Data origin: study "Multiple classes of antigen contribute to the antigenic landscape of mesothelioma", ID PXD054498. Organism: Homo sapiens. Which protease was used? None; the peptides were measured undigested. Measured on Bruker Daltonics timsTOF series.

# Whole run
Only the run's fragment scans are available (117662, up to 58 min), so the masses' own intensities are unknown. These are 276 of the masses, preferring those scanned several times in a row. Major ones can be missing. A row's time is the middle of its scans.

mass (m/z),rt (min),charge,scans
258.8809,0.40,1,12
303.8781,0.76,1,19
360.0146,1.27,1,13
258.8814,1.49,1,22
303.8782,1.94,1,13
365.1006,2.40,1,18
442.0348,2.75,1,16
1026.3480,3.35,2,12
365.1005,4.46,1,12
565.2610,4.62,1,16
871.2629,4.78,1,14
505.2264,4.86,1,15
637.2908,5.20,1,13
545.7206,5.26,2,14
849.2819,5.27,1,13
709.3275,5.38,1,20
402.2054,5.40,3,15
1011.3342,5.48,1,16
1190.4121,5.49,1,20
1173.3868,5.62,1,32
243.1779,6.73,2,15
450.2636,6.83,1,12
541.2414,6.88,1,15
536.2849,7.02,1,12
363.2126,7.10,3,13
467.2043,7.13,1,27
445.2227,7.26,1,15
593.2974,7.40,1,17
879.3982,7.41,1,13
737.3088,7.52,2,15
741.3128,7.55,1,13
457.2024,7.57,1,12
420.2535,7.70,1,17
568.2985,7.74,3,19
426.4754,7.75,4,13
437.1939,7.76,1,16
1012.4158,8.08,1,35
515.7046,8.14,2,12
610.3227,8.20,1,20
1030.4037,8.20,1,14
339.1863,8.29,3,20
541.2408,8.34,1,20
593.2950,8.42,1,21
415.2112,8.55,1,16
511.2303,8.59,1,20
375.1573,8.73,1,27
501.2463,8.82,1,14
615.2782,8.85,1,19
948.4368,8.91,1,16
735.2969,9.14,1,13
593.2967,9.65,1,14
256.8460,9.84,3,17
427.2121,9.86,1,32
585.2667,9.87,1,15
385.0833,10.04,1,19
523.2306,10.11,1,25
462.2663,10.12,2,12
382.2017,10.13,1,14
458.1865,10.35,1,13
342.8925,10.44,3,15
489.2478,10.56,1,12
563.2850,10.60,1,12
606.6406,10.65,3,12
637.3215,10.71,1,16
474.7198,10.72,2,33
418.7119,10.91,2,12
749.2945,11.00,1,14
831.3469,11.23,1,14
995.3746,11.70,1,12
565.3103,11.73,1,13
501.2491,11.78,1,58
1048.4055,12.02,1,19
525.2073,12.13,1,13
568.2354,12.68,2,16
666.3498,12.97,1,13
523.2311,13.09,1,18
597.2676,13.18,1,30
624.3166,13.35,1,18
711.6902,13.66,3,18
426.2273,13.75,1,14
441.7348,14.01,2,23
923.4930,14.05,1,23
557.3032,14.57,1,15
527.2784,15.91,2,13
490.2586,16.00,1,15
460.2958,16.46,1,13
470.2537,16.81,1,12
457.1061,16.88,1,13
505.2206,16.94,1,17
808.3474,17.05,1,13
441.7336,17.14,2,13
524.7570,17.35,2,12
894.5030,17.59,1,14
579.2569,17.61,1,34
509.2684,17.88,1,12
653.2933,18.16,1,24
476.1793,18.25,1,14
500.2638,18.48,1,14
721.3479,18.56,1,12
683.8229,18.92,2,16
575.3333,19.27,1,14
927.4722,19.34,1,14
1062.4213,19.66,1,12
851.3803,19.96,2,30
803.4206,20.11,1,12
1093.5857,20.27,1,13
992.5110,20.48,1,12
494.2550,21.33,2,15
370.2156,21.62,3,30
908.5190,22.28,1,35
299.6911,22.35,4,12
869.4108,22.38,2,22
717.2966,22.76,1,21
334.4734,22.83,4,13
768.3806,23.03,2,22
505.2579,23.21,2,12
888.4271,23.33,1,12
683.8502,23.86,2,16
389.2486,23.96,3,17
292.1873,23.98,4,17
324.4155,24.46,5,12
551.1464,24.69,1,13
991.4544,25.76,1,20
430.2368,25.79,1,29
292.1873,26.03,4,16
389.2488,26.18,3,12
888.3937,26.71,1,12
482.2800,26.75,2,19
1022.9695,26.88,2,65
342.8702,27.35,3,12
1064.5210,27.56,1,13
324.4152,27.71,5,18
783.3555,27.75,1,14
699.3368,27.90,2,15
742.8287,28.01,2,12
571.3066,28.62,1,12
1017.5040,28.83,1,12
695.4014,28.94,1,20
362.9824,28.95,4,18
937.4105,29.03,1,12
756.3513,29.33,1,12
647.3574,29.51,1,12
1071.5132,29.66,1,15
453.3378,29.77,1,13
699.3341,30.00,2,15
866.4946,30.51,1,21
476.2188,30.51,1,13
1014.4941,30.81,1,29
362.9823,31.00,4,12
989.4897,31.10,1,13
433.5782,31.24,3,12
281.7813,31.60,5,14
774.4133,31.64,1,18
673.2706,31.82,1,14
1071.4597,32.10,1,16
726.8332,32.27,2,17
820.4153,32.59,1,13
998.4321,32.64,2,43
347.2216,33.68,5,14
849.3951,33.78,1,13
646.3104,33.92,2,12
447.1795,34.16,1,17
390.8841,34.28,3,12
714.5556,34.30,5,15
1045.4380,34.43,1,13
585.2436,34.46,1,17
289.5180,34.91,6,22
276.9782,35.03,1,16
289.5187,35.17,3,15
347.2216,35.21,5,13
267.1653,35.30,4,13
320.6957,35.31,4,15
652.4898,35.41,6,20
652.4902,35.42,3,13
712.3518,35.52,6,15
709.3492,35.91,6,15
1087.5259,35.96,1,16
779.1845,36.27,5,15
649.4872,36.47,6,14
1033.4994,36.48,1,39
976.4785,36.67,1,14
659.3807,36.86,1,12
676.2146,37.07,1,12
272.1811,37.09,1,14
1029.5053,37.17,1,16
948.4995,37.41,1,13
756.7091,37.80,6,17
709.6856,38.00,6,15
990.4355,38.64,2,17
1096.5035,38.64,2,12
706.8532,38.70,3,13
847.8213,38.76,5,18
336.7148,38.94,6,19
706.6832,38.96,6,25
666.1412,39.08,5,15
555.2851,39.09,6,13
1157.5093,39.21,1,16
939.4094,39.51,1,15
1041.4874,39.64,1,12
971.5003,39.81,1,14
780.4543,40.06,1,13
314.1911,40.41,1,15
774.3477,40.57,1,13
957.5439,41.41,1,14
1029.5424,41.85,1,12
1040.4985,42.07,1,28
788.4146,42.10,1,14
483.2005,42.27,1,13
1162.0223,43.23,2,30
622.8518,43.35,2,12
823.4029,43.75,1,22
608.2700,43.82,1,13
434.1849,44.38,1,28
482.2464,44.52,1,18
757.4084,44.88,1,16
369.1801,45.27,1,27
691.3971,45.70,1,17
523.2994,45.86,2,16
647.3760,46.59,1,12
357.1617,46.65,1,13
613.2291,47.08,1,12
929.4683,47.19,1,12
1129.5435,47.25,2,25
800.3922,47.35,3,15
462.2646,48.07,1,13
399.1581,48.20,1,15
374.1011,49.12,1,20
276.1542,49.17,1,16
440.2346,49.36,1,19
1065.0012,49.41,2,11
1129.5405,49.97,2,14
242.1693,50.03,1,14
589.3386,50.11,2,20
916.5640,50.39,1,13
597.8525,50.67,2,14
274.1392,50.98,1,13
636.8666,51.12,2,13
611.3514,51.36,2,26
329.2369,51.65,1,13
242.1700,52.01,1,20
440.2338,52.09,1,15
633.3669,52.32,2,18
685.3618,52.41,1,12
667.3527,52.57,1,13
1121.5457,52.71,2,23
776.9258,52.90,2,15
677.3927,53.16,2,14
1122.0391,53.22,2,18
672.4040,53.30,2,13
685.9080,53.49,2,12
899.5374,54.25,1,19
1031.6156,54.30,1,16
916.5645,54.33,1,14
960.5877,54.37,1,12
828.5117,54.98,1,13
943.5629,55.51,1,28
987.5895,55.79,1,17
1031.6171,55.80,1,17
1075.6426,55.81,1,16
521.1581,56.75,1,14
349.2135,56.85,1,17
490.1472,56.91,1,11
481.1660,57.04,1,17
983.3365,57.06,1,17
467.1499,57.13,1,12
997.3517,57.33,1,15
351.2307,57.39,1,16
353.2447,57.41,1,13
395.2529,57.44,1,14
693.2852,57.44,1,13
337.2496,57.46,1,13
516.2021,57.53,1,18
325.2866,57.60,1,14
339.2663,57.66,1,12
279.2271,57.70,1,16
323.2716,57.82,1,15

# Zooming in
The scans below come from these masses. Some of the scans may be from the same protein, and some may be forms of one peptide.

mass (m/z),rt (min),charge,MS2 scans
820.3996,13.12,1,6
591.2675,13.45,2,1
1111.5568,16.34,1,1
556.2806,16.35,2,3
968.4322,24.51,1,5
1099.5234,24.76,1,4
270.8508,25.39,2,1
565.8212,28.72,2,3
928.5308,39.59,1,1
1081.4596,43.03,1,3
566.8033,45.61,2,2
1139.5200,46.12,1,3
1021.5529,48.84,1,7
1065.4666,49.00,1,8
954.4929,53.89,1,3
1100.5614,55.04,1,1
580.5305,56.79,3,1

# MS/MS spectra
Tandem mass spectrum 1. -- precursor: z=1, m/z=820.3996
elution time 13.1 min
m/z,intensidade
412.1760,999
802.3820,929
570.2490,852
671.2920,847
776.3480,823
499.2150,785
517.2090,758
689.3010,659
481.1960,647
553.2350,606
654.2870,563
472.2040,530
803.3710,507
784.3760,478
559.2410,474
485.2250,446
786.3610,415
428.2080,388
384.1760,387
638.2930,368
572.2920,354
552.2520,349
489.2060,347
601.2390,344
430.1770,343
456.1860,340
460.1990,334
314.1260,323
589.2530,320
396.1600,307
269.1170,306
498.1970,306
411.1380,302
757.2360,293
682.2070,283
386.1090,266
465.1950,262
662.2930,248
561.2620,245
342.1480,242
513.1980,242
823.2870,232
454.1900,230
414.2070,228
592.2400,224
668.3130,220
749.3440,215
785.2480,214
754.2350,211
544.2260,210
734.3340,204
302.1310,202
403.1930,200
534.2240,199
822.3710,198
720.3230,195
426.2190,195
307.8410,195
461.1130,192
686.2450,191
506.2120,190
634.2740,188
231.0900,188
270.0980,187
Matched peaks:
231.0900  b2 +TE
302.1310  b3 +A
430.1770  b5 +GA
517.2090  b6 +S
689.3010  b8 +AT
572.2920  y7-18
412.1760  b5-18
499.2150  b6-18
570.2490  b7-18
671.2920  b8-18
802.3820  precursor-18
803.3710  precursor-17
Best candidate: TEAGASATL (confidence 0.65); else AEAGTSATL (confidence 0.35)
From: Obscurin (OBSCN, Q5VST9), if the peptide is right

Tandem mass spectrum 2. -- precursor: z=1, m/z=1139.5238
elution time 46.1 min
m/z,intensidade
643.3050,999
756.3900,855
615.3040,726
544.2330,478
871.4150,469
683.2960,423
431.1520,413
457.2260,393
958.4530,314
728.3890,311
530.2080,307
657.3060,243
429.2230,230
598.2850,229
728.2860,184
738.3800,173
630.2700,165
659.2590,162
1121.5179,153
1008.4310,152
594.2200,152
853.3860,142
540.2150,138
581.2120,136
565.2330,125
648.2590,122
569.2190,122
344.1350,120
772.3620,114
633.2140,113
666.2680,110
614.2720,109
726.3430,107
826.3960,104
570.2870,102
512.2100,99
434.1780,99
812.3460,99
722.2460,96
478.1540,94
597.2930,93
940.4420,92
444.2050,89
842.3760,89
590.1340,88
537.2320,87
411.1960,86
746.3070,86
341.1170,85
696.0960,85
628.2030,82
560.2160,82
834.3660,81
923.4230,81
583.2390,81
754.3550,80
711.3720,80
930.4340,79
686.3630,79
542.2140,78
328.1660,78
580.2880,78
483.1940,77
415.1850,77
Matched peaks:
683.2960  y5
812.3460  y6 +E
457.2260  b4
643.3050  b5 +W
756.3900  b6 +L
871.4150  b7 +D
958.4530  b8 +S
1008.4310  y8-18
738.3800  b6-18
940.4420  b8-18
615.3040  a5
728.3890  a6
1121.5179  precursor-18
431.1520  int. DEW
544.2330  int. DEWL
Best candidate: LVDEWLDSY (confidence 0.99)
From: Cohesin subunit SA-3 (STAG3, Q9UJ98)

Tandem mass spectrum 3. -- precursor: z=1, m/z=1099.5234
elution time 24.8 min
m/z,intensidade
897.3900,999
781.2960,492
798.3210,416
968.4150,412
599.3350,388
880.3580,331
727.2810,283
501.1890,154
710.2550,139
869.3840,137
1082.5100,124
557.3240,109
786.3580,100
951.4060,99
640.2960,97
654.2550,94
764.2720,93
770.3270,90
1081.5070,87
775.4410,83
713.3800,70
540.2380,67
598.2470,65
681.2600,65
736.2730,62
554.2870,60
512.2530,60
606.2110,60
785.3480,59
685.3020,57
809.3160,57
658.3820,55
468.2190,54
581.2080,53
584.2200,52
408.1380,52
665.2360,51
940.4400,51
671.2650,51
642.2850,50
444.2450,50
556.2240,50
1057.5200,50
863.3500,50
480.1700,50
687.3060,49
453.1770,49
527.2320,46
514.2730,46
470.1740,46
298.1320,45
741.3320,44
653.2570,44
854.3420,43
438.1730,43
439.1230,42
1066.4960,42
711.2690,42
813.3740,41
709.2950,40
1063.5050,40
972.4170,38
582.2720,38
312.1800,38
Matched peaks:
599.3350  y6
713.3800  y7 +N
501.1890  b4
598.2470  b5 +P
727.2810  b6 +E
798.3210  b7 +A
897.3900  b8 +V
968.4150  b9 +A
581.2080  b5-17
710.2550  b6-17
781.2960  b7-17
880.3580  b8-17
951.4060  b9-17
770.3270  a7
869.3840  a8
940.4400  a9
1081.5070  precursor-18
1082.5100  precursor-17
298.1320  int. PEA
711.2690  b6-17 M+1
Best candidate: QEENPEAVAL (confidence 0.99)
From: Protein NLRC5 (NLRC5, Q86WI3)

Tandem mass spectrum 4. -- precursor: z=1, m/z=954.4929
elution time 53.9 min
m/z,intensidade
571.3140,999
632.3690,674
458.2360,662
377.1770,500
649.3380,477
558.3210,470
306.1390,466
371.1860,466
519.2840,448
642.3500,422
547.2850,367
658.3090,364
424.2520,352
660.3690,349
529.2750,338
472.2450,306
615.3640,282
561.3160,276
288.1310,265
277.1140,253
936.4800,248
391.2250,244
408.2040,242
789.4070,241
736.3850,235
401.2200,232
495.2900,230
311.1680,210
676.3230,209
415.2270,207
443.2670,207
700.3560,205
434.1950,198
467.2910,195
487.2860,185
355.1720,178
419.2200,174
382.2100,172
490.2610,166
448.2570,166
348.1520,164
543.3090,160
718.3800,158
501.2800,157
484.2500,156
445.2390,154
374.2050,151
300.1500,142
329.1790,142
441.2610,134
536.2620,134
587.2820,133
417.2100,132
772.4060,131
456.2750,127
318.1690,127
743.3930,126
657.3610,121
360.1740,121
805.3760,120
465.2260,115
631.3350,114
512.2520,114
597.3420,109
Matched peaks:
408.2040  y3 +LEF
465.2260  y4 +G
536.2620  y5 +A
649.3380  y6 +I
736.3850  y7 +S
306.1390  b3 +FAS
419.2200  b4 +I
490.2610  b5 +A
547.2850  b6 +G
660.3690  b7 +L
789.4070  b8 +E
277.1140  y2-18
631.3350  y6-18
718.3800  y7-18
401.2200  b4-18
472.2450  b5-18
529.2750  b6-18
642.3500  b7-18
391.2250  a4
519.2840  a6
632.3690  a7
936.4800  precursor-18
300.1500  int. GLE
329.1790  int. SIAG
371.1860  int. AGLE
Best candidate: FASIAGLEF (confidence 0.99)
From: Solute carrier family 15 member 4 (SLC15A4, Q8N697)

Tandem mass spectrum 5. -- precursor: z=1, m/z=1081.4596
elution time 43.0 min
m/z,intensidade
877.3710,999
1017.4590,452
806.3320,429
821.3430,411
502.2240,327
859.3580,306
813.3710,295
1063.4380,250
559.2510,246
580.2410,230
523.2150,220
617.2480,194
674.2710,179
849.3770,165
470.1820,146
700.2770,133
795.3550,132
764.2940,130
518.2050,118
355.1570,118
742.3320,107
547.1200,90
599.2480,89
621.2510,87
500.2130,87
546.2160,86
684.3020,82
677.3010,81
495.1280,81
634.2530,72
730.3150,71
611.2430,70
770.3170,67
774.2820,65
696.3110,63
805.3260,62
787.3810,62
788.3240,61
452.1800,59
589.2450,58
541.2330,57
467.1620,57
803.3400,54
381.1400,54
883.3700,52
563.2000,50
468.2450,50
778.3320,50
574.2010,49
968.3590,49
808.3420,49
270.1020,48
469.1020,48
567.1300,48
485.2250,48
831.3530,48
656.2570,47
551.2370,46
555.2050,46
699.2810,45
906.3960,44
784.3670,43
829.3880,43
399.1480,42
Matched peaks:
502.2240  y4
559.2510  y5 +G
674.2710  y6 +D
821.3430  y7 +F
968.3590  y8 +M(+15.99)
523.2150  b4
580.2410  b5 +G
677.3010  b6 +P
806.3320  b7 +E
877.3710  b8 +A
541.2330  y5-18
656.2570  y6-18
803.3400  y7-18
742.3320  b7-64
788.3240  b7-18
813.3710  b8-64
859.3580  b8-18
778.3320  a7
849.3770  a8
1017.4590  precursor-64
1063.4380  precursor-18
270.1020  int. DGP
355.1570  int. GPEA
399.1480  int. DGPE
467.1620  int. M(+15.99)FDG
Best candidate: IM(+15.99)FDGPEAW (confidence 0.99)
From: Protein zer-1 homolog (ZER1, Q7Z7L7)

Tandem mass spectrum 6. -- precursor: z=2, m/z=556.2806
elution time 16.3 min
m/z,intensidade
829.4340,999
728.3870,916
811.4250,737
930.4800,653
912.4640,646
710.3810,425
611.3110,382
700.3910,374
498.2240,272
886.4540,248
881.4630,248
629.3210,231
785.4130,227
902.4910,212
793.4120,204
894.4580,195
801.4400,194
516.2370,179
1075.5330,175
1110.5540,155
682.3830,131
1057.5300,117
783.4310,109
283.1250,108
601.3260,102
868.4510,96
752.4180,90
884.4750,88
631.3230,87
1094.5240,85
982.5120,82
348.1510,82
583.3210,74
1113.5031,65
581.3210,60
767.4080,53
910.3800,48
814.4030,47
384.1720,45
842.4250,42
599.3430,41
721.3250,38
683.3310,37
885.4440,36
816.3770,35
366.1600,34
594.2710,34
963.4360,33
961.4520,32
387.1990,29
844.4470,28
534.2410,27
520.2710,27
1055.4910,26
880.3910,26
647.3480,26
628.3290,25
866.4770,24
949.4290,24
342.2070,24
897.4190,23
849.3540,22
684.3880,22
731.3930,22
Matched peaks:
283.1250  y2 +TY
384.1720  y3 +T
752.4180  y6 +RIV
881.4630  y7 +E
982.5120  y8 +T
516.2370  b4
629.3210  b5 +I
728.3870  b6 +V
829.4340  b7 +T
930.4800  b8 +T
366.1600  y3-18
498.2240  b4-18
611.3110  b5-18
710.3810  b6-18
811.4250  b7-18
912.4640  b8-18
601.3260  a5
700.3910  a6
801.4400  a7
902.4910  a8
387.1990  int. TER
Best candidate: ETERIVTTY (confidence 0.99)
From: Dynamin-2 (DNM2, P50570)

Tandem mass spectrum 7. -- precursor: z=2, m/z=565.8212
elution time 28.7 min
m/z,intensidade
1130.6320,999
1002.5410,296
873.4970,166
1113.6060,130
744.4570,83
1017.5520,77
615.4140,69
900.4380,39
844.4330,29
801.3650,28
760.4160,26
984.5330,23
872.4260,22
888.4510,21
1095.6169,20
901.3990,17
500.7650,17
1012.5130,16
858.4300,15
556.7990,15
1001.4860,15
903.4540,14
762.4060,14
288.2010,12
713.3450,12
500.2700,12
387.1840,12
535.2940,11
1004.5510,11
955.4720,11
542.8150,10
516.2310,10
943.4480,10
Matched peaks:
288.2010  y2 +RL
615.4140  y5 +TLL
744.4570  y6 +E
873.4970  y7 +E
1002.5410  y8 +E
387.1840  b3 +KEE
516.2310  b4 +E
500.2700  b8^2+
984.5330  y8-18
1130.6320  precursor
Best candidate: KEEETLLRL (confidence 0.99)
From: snRNA-activating protein complex subunit 5 (SNAPC5, O75971)

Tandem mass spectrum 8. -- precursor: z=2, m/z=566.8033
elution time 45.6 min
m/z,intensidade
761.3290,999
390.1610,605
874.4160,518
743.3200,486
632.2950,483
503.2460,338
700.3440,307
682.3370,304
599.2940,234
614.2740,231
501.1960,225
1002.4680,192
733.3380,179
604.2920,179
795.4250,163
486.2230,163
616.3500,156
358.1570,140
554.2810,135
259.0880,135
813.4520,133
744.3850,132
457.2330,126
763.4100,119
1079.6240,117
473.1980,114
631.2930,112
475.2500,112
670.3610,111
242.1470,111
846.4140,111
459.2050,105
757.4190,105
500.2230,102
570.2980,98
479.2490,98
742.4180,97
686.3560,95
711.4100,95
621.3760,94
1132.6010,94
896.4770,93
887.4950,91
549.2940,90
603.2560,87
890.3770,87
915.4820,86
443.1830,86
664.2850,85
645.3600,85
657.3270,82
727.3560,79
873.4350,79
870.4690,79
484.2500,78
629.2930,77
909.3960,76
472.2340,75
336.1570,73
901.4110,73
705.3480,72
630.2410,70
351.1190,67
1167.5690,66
Matched peaks: nothing assigned
Best candidate: no reliable match

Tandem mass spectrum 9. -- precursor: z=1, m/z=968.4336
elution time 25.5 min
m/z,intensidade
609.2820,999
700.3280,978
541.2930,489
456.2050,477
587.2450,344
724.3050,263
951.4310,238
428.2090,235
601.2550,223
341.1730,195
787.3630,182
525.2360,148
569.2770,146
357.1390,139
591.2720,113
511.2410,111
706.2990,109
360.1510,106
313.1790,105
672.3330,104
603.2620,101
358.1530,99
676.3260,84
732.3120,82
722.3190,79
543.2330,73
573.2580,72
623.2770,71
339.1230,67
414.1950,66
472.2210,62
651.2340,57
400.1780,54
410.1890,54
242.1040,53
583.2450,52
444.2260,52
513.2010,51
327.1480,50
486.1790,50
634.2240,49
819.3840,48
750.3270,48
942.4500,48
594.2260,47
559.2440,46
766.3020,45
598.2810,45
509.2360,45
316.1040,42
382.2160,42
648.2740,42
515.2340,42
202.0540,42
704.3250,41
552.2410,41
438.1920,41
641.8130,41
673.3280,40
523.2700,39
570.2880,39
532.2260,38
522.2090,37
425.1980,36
Matched peaks:
425.1980  y4
609.2820  y6 +PS
724.3050  y7 +D
360.1510  b3 +MID
601.2550  b6 +PSG
700.3280  b7 +V
787.3630  b8 +S
591.2720  y6-18
706.2990  y7-18
819.3840  y8-18
583.2450  b6-18
573.2580  a6
672.3330  a7
341.1730  int. PSGV
357.1390  int. DPSG
428.2090  int. PSGVS
673.3280  a7 M+1
Best candidate: MIDPSGVSY (confidence 0.99)
From: Proteasome subunit alpha type-3 (PSMA3, P25788)

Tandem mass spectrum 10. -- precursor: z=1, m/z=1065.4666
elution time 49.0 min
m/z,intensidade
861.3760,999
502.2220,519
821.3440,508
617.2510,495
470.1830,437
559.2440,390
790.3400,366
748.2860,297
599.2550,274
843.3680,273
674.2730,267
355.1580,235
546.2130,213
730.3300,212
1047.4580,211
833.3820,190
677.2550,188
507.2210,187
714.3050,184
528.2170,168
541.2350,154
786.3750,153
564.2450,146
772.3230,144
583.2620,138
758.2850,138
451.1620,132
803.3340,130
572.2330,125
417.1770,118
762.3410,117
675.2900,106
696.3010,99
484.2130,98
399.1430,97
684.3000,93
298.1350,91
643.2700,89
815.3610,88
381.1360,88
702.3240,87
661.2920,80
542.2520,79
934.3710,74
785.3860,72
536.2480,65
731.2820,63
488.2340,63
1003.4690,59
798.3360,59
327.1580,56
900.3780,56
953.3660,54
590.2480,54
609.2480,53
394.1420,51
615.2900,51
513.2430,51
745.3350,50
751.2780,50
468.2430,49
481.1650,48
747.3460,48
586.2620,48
Compared with scan 5, this peptide measures about 15.99 Da lighter. The peaks in common include that scan's y4, y5, y6 and y7. Shifted by that mass: scan 5's b4 to 507.2210, b5 to 564.2450, b6 to 661.2920, b7 to 790.3400, b8 to 861.3760.
Matched peaks:
502.2220  y4
559.2440  y5 +G
674.2730  y6 +D
821.3440  y7 +F
507.2210  b4
564.2450  b5 +G
661.2920  b6 +P
790.3400  b7 +E
861.3760  b8 +A
484.2130  y4-18
541.2350  y5-18
803.3340  y7-18
934.3710  y8-18
643.2700  b6-18
772.3230  b7-18
843.3680  b8-18
536.2480  a5
762.3410  a7
833.3820  a8
1047.4580  precursor-18
298.1350  int. PEA
355.1580  int. GPEA
394.1420  int. MFD
399.1430  int. DGPE
417.1770  int. FDGP
451.1620  int. MFDG
Best candidate: IMFDGPEAW (confidence 0.99)
From: Protein zer-1 homolog (ZER1, Q7Z7L7)

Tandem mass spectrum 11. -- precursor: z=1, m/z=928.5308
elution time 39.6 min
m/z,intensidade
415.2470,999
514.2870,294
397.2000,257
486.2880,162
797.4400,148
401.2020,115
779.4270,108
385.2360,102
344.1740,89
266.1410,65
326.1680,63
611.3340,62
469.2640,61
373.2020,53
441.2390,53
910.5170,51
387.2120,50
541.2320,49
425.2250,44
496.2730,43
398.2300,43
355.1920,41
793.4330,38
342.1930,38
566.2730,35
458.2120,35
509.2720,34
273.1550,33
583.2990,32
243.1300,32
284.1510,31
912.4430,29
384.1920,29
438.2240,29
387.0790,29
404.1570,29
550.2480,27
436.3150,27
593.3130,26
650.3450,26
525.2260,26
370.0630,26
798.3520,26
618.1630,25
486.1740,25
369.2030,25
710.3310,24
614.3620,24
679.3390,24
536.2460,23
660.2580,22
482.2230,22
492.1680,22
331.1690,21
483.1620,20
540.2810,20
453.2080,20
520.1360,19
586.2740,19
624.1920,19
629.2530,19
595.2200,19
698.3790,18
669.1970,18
Matched peaks:
415.2470  y4
243.1300  b2 +IE
344.1740  b3 +T
514.2870  b5 +AV
611.3340  b6 +P
698.3790  b7 +S
797.4400  b8 +V
397.2000  b4-18
496.2730  b5-18
593.3130  b6-18
779.4270  b8-18
486.2880  a5
910.5170  precursor-18
355.1920  int. AVPS
401.2020  int. ETAV
Best candidate: IETAVPSVL (confidence 0.99)
From: Exportin-6 (XPO6, Q96QU8)

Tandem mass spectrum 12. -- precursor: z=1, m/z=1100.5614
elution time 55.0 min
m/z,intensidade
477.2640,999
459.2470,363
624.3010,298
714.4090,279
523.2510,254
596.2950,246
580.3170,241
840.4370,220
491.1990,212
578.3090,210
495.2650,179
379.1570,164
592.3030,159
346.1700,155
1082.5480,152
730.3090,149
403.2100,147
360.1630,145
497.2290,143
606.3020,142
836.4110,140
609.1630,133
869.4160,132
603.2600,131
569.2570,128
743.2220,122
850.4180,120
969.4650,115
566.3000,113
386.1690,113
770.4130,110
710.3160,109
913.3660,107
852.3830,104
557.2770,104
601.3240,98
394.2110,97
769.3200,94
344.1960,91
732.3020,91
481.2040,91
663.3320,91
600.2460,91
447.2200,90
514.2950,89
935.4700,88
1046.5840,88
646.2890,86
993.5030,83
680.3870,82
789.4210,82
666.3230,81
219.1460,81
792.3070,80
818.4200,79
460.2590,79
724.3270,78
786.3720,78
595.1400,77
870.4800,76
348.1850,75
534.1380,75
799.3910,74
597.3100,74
Matched peaks:
477.2640  y4
578.3090  y5 +T
394.2110  b3 +FVF
523.2510  b4 +E
624.3010  b5 +T
969.4650  b8 +PFT
459.2470  y4-18
836.4110  y7-18
935.4700  y8-18
606.3020  b5-18
850.4180  b7-18
219.1460  a2
596.2950  a5
1082.5480  precursor-18
346.1700  int. TPF
447.2200  int. TPFT
Best candidate: FVFETPFTL (confidence 0.99)
From: Dedicator of cytokinesis protein 10 (DOCK10, Q96BY6)

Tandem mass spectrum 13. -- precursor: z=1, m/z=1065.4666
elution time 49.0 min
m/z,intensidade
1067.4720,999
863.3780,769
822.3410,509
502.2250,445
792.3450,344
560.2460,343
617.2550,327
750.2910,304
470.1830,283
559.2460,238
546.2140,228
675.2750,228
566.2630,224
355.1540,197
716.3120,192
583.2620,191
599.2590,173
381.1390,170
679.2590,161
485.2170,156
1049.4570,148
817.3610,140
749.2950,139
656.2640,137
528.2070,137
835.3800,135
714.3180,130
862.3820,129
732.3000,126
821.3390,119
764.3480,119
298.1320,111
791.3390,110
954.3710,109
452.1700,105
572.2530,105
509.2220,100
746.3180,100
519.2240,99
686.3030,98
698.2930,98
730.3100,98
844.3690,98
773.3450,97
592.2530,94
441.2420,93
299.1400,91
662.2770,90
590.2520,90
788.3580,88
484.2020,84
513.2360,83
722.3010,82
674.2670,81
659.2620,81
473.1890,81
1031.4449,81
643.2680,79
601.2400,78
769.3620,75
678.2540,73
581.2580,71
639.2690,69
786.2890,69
Same precursor as scan 10 and at about the same time. Recurring here: that scan's y4, y5, y6 and y7.
Matched peaks:
502.2250  y4
559.2460  y5 +G
674.2670  y6 +D
821.3390  y7 +F
484.2020  y4-18
656.2640  y6-18
643.2680  b6-18
Best candidate: IMFDGPEAW (confidence 0.90)
From: Protein zer-1 homolog (ZER1, Q7Z7L7)

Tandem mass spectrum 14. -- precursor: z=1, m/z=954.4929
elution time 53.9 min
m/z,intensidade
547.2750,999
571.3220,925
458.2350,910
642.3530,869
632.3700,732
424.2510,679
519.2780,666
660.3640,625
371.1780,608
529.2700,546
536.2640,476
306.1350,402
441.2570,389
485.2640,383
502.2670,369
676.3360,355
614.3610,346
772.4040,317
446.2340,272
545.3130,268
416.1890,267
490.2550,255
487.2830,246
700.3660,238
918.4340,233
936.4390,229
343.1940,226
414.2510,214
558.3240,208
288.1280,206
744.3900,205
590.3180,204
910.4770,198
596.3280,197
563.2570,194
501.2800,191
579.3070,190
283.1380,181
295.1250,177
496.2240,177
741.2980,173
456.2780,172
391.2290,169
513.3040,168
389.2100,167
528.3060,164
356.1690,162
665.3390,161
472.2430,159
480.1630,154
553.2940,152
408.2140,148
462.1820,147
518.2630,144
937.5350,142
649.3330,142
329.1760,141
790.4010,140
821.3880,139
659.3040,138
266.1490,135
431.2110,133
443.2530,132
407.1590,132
The same precursor as scan 4 and at about the same time. Recurring here: that scan's b3, b5, b6, b7, y3, y5 and y6.
Matched peaks:
295.1250  y2 +EF
408.2140  y3 +L
536.2640  y5 +AG
649.3330  y6 +I
306.1350  b3 +FAS
490.2550  b5 +IA
547.2750  b6 +G
660.3640  b7 +L
518.2630  y5-18
472.2430  b5-18
529.2700  b6-18
642.3530  b7-18
519.2780  a6
632.3700  a7
936.4390  precursor-18
329.1760  int. SIAG
343.1940  int. ASIA
Best candidate: FASIAGLEF (confidence 0.60); else ASFLQLFE (confidence 0.30); else LQFTGLEF (confidence 0.10)
From: Solute carrier family 15 member 4 (SLC15A4, Q8N697), if the peptide is right

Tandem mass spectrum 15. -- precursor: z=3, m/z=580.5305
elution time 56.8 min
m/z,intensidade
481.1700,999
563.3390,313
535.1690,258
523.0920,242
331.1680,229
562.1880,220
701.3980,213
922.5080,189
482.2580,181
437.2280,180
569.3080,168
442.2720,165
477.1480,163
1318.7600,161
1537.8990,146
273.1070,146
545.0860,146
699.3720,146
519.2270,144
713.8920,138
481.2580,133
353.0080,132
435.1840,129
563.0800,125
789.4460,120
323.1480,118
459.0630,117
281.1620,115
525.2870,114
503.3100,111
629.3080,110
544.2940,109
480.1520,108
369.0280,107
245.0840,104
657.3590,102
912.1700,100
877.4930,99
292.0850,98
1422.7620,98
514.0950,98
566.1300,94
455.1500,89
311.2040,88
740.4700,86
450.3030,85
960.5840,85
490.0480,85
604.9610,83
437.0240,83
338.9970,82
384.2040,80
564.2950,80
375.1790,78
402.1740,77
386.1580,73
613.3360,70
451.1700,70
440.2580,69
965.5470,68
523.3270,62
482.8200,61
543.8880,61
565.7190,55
Matched peaks: nothing assigned
Best candidate: unidentified

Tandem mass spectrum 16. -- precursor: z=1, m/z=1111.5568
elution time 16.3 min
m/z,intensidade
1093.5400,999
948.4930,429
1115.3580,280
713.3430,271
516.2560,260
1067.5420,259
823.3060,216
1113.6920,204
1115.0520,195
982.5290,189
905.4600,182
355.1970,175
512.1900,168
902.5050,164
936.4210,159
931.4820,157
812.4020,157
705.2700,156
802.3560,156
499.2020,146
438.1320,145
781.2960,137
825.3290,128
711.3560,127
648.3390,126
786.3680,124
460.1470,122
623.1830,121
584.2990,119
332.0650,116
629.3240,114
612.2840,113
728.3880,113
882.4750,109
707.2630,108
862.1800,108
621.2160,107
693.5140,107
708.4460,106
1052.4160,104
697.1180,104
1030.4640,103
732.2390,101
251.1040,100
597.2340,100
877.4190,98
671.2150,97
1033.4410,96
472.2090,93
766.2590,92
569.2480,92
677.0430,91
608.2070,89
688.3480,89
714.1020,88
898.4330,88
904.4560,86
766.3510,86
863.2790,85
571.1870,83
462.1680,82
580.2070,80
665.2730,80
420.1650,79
The same neutral mass as scan 6, at another charge and at about the same time. Recurring here: that scan's b5, b6 and y8.
Matched peaks:
982.5290  y8
516.2560  b4
629.3240  b5 +I
728.3880  b6 +V
499.2020  b4-17
612.2840  b5-17
711.3560  b6-17
812.4020  b7-17
1093.5400  precursor-18
Best candidate: ETERIVTTY (confidence 0.99)
From: Dynamin-2 (DNM2, P50570)

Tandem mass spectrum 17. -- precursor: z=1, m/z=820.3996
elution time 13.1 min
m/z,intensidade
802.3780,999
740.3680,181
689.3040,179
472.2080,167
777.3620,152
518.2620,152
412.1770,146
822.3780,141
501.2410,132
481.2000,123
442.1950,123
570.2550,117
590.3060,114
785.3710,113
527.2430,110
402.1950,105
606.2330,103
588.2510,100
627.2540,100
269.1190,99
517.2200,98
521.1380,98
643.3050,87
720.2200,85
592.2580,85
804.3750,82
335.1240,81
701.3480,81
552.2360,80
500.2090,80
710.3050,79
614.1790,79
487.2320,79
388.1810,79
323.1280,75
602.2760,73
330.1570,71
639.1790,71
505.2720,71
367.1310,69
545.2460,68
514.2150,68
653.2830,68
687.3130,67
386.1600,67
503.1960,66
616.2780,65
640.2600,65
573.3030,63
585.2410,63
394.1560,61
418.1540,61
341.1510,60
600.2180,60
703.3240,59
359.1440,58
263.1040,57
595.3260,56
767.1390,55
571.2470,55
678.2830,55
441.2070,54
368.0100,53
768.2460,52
Matched peaks:
590.3060  y7
359.1440  b4
517.2200  b6 +AS
588.2510  b7 +A
689.3040  b8 +T
701.3480  y8-18
341.1510  b4-18
412.1770  b5-18
570.2550  b7-18
802.3780  precursor-18
Best candidate: TEAGASATL (confidence 0.95)
From: Obscurin (OBSCN, Q5VST9)

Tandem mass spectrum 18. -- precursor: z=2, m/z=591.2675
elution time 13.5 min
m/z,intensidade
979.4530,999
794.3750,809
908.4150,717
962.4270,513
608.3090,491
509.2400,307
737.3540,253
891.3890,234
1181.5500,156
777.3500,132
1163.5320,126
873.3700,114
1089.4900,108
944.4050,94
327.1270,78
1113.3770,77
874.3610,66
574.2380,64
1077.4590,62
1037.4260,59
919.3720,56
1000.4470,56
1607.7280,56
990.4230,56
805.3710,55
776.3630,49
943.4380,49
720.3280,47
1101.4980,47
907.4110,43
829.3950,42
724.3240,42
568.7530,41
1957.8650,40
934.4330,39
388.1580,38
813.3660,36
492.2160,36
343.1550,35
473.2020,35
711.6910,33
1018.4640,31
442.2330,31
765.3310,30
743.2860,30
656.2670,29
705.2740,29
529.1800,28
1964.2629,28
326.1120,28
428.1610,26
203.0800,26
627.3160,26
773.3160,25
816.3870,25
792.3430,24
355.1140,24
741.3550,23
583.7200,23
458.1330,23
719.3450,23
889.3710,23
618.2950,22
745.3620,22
Matched peaks:
509.2400  y4
608.3090  y5 +V
737.3540  y6 +E
794.3750  y7 +G
908.4150  y8 +N
979.4530  y9 +A
203.0800  b2 +CV
388.1580  b4 +AN
829.3950  b8
943.4380  b9 +N
1000.4470  b10 +G
492.2160  y4-17
719.3450  y6-18
720.3280  y6-17
776.3630  y7-18
777.3500  y7-17
891.3890  y8-17
962.4270  y9-17
428.1610  b5-17
656.2670  b7-17
442.2330  int. GEVR
Best candidate: CVANGEVRNGY (confidence 0.99)
From: Serine palmitoyltransferase 2 (SPTLC2, O15270)

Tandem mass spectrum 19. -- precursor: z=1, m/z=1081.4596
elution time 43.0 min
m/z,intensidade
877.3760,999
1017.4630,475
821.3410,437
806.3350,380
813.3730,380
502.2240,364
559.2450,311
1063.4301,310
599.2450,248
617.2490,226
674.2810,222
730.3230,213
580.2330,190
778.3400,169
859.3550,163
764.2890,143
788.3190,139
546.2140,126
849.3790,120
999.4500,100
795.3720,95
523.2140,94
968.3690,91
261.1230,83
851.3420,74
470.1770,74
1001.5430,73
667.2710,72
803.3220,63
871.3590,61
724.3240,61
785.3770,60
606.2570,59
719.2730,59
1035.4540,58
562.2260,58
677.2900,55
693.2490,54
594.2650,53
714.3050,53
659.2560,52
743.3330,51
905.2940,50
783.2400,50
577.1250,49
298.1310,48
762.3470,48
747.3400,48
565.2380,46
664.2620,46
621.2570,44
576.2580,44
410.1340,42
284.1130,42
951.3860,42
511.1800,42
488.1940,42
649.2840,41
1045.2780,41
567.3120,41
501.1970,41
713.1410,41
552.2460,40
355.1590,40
The same precursor as scan 5 and at about the same time. Recurring here: scan 5's b6, b7, b8, y4, y5, y6, y7 and y8.
Matched peaks:
502.2240  y4
559.2450  y5 +G
674.2810  y6 +D
821.3410  y7 +F
968.3690  y8 +M(+15.99)
261.1230  b2 +IM(+15.99)
523.2140  b4 +FD
580.2330  b5 +G
677.2900  b6 +P
806.3350  b7 +E
877.3760  b8 +A
803.3220  y7-18
562.2260  b5-18
788.3190  b7-18
813.3730  b8-64
859.3550  b8-18
552.2460  a5
778.3400  a7
849.3790  a8
1017.4630  precursor-64
1063.4301  precursor-18
298.1310  int. PEA
355.1590  int. GPEA
410.1340  int. M(+15.99)FD
Best candidate: IM(+15.99)FDGPEAW (confidence 0.99)
From: Protein zer-1 homolog (ZER1, Q7Z7L7)

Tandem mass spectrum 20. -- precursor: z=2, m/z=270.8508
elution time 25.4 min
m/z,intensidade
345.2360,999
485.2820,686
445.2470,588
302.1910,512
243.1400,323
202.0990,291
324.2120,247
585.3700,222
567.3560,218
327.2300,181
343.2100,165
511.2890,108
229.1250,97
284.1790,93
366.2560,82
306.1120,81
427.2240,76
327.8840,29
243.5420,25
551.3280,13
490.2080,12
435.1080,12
Matched peaks: nothing assigned
Best candidate: no reliable match

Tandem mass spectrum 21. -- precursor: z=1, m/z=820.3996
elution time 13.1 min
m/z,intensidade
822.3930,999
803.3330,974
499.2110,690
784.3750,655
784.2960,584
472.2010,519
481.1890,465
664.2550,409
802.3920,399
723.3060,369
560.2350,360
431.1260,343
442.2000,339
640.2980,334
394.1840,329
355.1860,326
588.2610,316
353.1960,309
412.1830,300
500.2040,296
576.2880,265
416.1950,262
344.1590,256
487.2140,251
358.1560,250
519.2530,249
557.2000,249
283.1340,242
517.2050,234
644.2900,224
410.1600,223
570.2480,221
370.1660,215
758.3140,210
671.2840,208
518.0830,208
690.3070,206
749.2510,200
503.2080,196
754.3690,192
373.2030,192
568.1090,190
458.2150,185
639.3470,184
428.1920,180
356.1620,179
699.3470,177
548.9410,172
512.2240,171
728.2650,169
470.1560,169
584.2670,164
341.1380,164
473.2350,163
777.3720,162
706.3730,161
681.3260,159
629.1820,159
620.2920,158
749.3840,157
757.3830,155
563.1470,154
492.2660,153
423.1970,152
Matched peaks:
492.2660  y5
749.3840  y8 +EAG
517.2050  b6
588.2610  b7 +A
373.2030  y4-18
412.1830  b5-18
499.2110  b6-18
570.2480  b7-18
671.2840  b8-18
802.3920  precursor-18
Best candidate: AEAGTSATL (confidence 0.99)
From: Obscurin (OBSCN, Q5VST9)

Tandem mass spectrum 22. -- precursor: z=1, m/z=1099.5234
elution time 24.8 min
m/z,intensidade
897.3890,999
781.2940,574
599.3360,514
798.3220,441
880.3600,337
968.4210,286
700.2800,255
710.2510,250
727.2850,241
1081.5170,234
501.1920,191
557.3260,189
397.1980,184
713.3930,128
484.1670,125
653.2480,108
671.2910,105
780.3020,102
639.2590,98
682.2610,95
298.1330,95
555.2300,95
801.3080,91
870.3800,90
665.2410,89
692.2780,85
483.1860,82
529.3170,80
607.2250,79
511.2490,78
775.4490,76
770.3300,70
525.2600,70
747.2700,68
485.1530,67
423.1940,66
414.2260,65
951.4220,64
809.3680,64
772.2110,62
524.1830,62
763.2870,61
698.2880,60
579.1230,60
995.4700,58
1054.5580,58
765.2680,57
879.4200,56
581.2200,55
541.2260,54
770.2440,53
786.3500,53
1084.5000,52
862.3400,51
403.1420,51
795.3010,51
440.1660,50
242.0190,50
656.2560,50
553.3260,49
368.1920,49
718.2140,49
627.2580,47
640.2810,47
The same precursor as scan 3 and at about the same time. The peaks in common include that scan's b4, b6, b7, b8, b9 and y6.
Matched peaks:
599.3360  y6
501.1920  b4
727.2850  b6 +PE
798.3220  b7 +A
897.3890  b8 +V
968.4210  b9 +A
581.2200  b5-17
781.2940  b7-17
880.3600  b8-17
770.3300  a7
1081.5170  precursor-18
298.1330  int. PEA
Best candidate: QEENPEAVAL (confidence 0.99)
From: Protein NLRC5 (NLRC5, Q86WI3)

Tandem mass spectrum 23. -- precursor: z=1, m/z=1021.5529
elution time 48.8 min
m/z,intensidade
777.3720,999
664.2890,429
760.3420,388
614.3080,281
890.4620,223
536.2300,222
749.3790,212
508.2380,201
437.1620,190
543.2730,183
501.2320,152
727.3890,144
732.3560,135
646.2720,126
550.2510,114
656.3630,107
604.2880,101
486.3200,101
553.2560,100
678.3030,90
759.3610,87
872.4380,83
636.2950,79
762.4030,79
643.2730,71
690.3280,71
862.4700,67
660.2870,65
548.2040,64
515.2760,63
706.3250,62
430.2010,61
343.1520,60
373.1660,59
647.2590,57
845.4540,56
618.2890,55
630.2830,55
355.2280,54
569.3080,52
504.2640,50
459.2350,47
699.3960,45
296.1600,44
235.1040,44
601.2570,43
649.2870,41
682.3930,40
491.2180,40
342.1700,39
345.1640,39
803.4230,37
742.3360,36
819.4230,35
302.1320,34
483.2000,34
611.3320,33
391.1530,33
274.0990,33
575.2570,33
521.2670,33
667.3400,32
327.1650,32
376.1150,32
Matched peaks:
486.3200  y4
235.1040  b2 +YA
437.1620  b4 +SD
536.2300  b5 +V
664.2890  b6 +Q
777.3720  b7 +L
890.4620  b8 +I
646.2720  b6-18
647.2590  b6-17
759.3610  b7-18
760.3420  b7-17
872.4380  b8-18
508.2380  a5
636.2950  a6
749.3790  a7
862.4700  a8
274.0990  int. ASD
302.1320  int. SDV
343.1520  int. DVQ
355.2280  int. QLI
373.1660  int. ASDV
Best candidate: YASDVQLIL (confidence 0.98)
From: Ras association domain-containing protein 8 (RASSF8, Q8NHQ8)

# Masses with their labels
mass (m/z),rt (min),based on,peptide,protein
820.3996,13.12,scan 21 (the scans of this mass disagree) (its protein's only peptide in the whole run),AEAGTSATL,OBSCN (rests on one peptide)
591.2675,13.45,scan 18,CVANGEVRNGY,SPTLC2
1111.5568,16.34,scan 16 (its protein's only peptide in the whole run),ETERIVTTY,DNM2 (rests on one peptide)
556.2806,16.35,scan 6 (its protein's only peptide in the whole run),ETERIVTTY,DNM2 (rests on one peptide)
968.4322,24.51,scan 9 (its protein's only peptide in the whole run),MIDPSGVSY,PSMA3 (rests on one peptide)
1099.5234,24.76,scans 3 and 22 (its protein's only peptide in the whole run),QEENPEAVAL,NLRC5 (rests on one peptide)
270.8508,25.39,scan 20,unassigned,-
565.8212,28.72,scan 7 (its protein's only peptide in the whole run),KEEETLLRL,SNAPC5 (rests on one peptide)
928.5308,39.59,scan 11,IETAVPSVL,XPO6
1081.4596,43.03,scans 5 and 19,IM(+15.99)FDGPEAW,ZER1
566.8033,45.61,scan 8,unassigned,-
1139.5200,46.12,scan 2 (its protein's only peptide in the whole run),LVDEWLDSY,STAG3 (rests on one peptide)
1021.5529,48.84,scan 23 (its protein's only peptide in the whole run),YASDVQLIL,RASSF8 (rests on one peptide)
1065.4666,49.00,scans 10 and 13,IMFDGPEAW,ZER1
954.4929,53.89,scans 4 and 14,FASIAGLEF,SLC15A4
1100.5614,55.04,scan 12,FVFETPFTL,DOCK10
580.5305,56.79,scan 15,unassigned,-

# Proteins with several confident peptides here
- Scans 17 and 21: 2 peptides of Obscurin (OBSCN, Q5VST9). These scans cover residues 1270-1278 and 1546-1554 of its 7968 residues. Scan 1 may belong here too.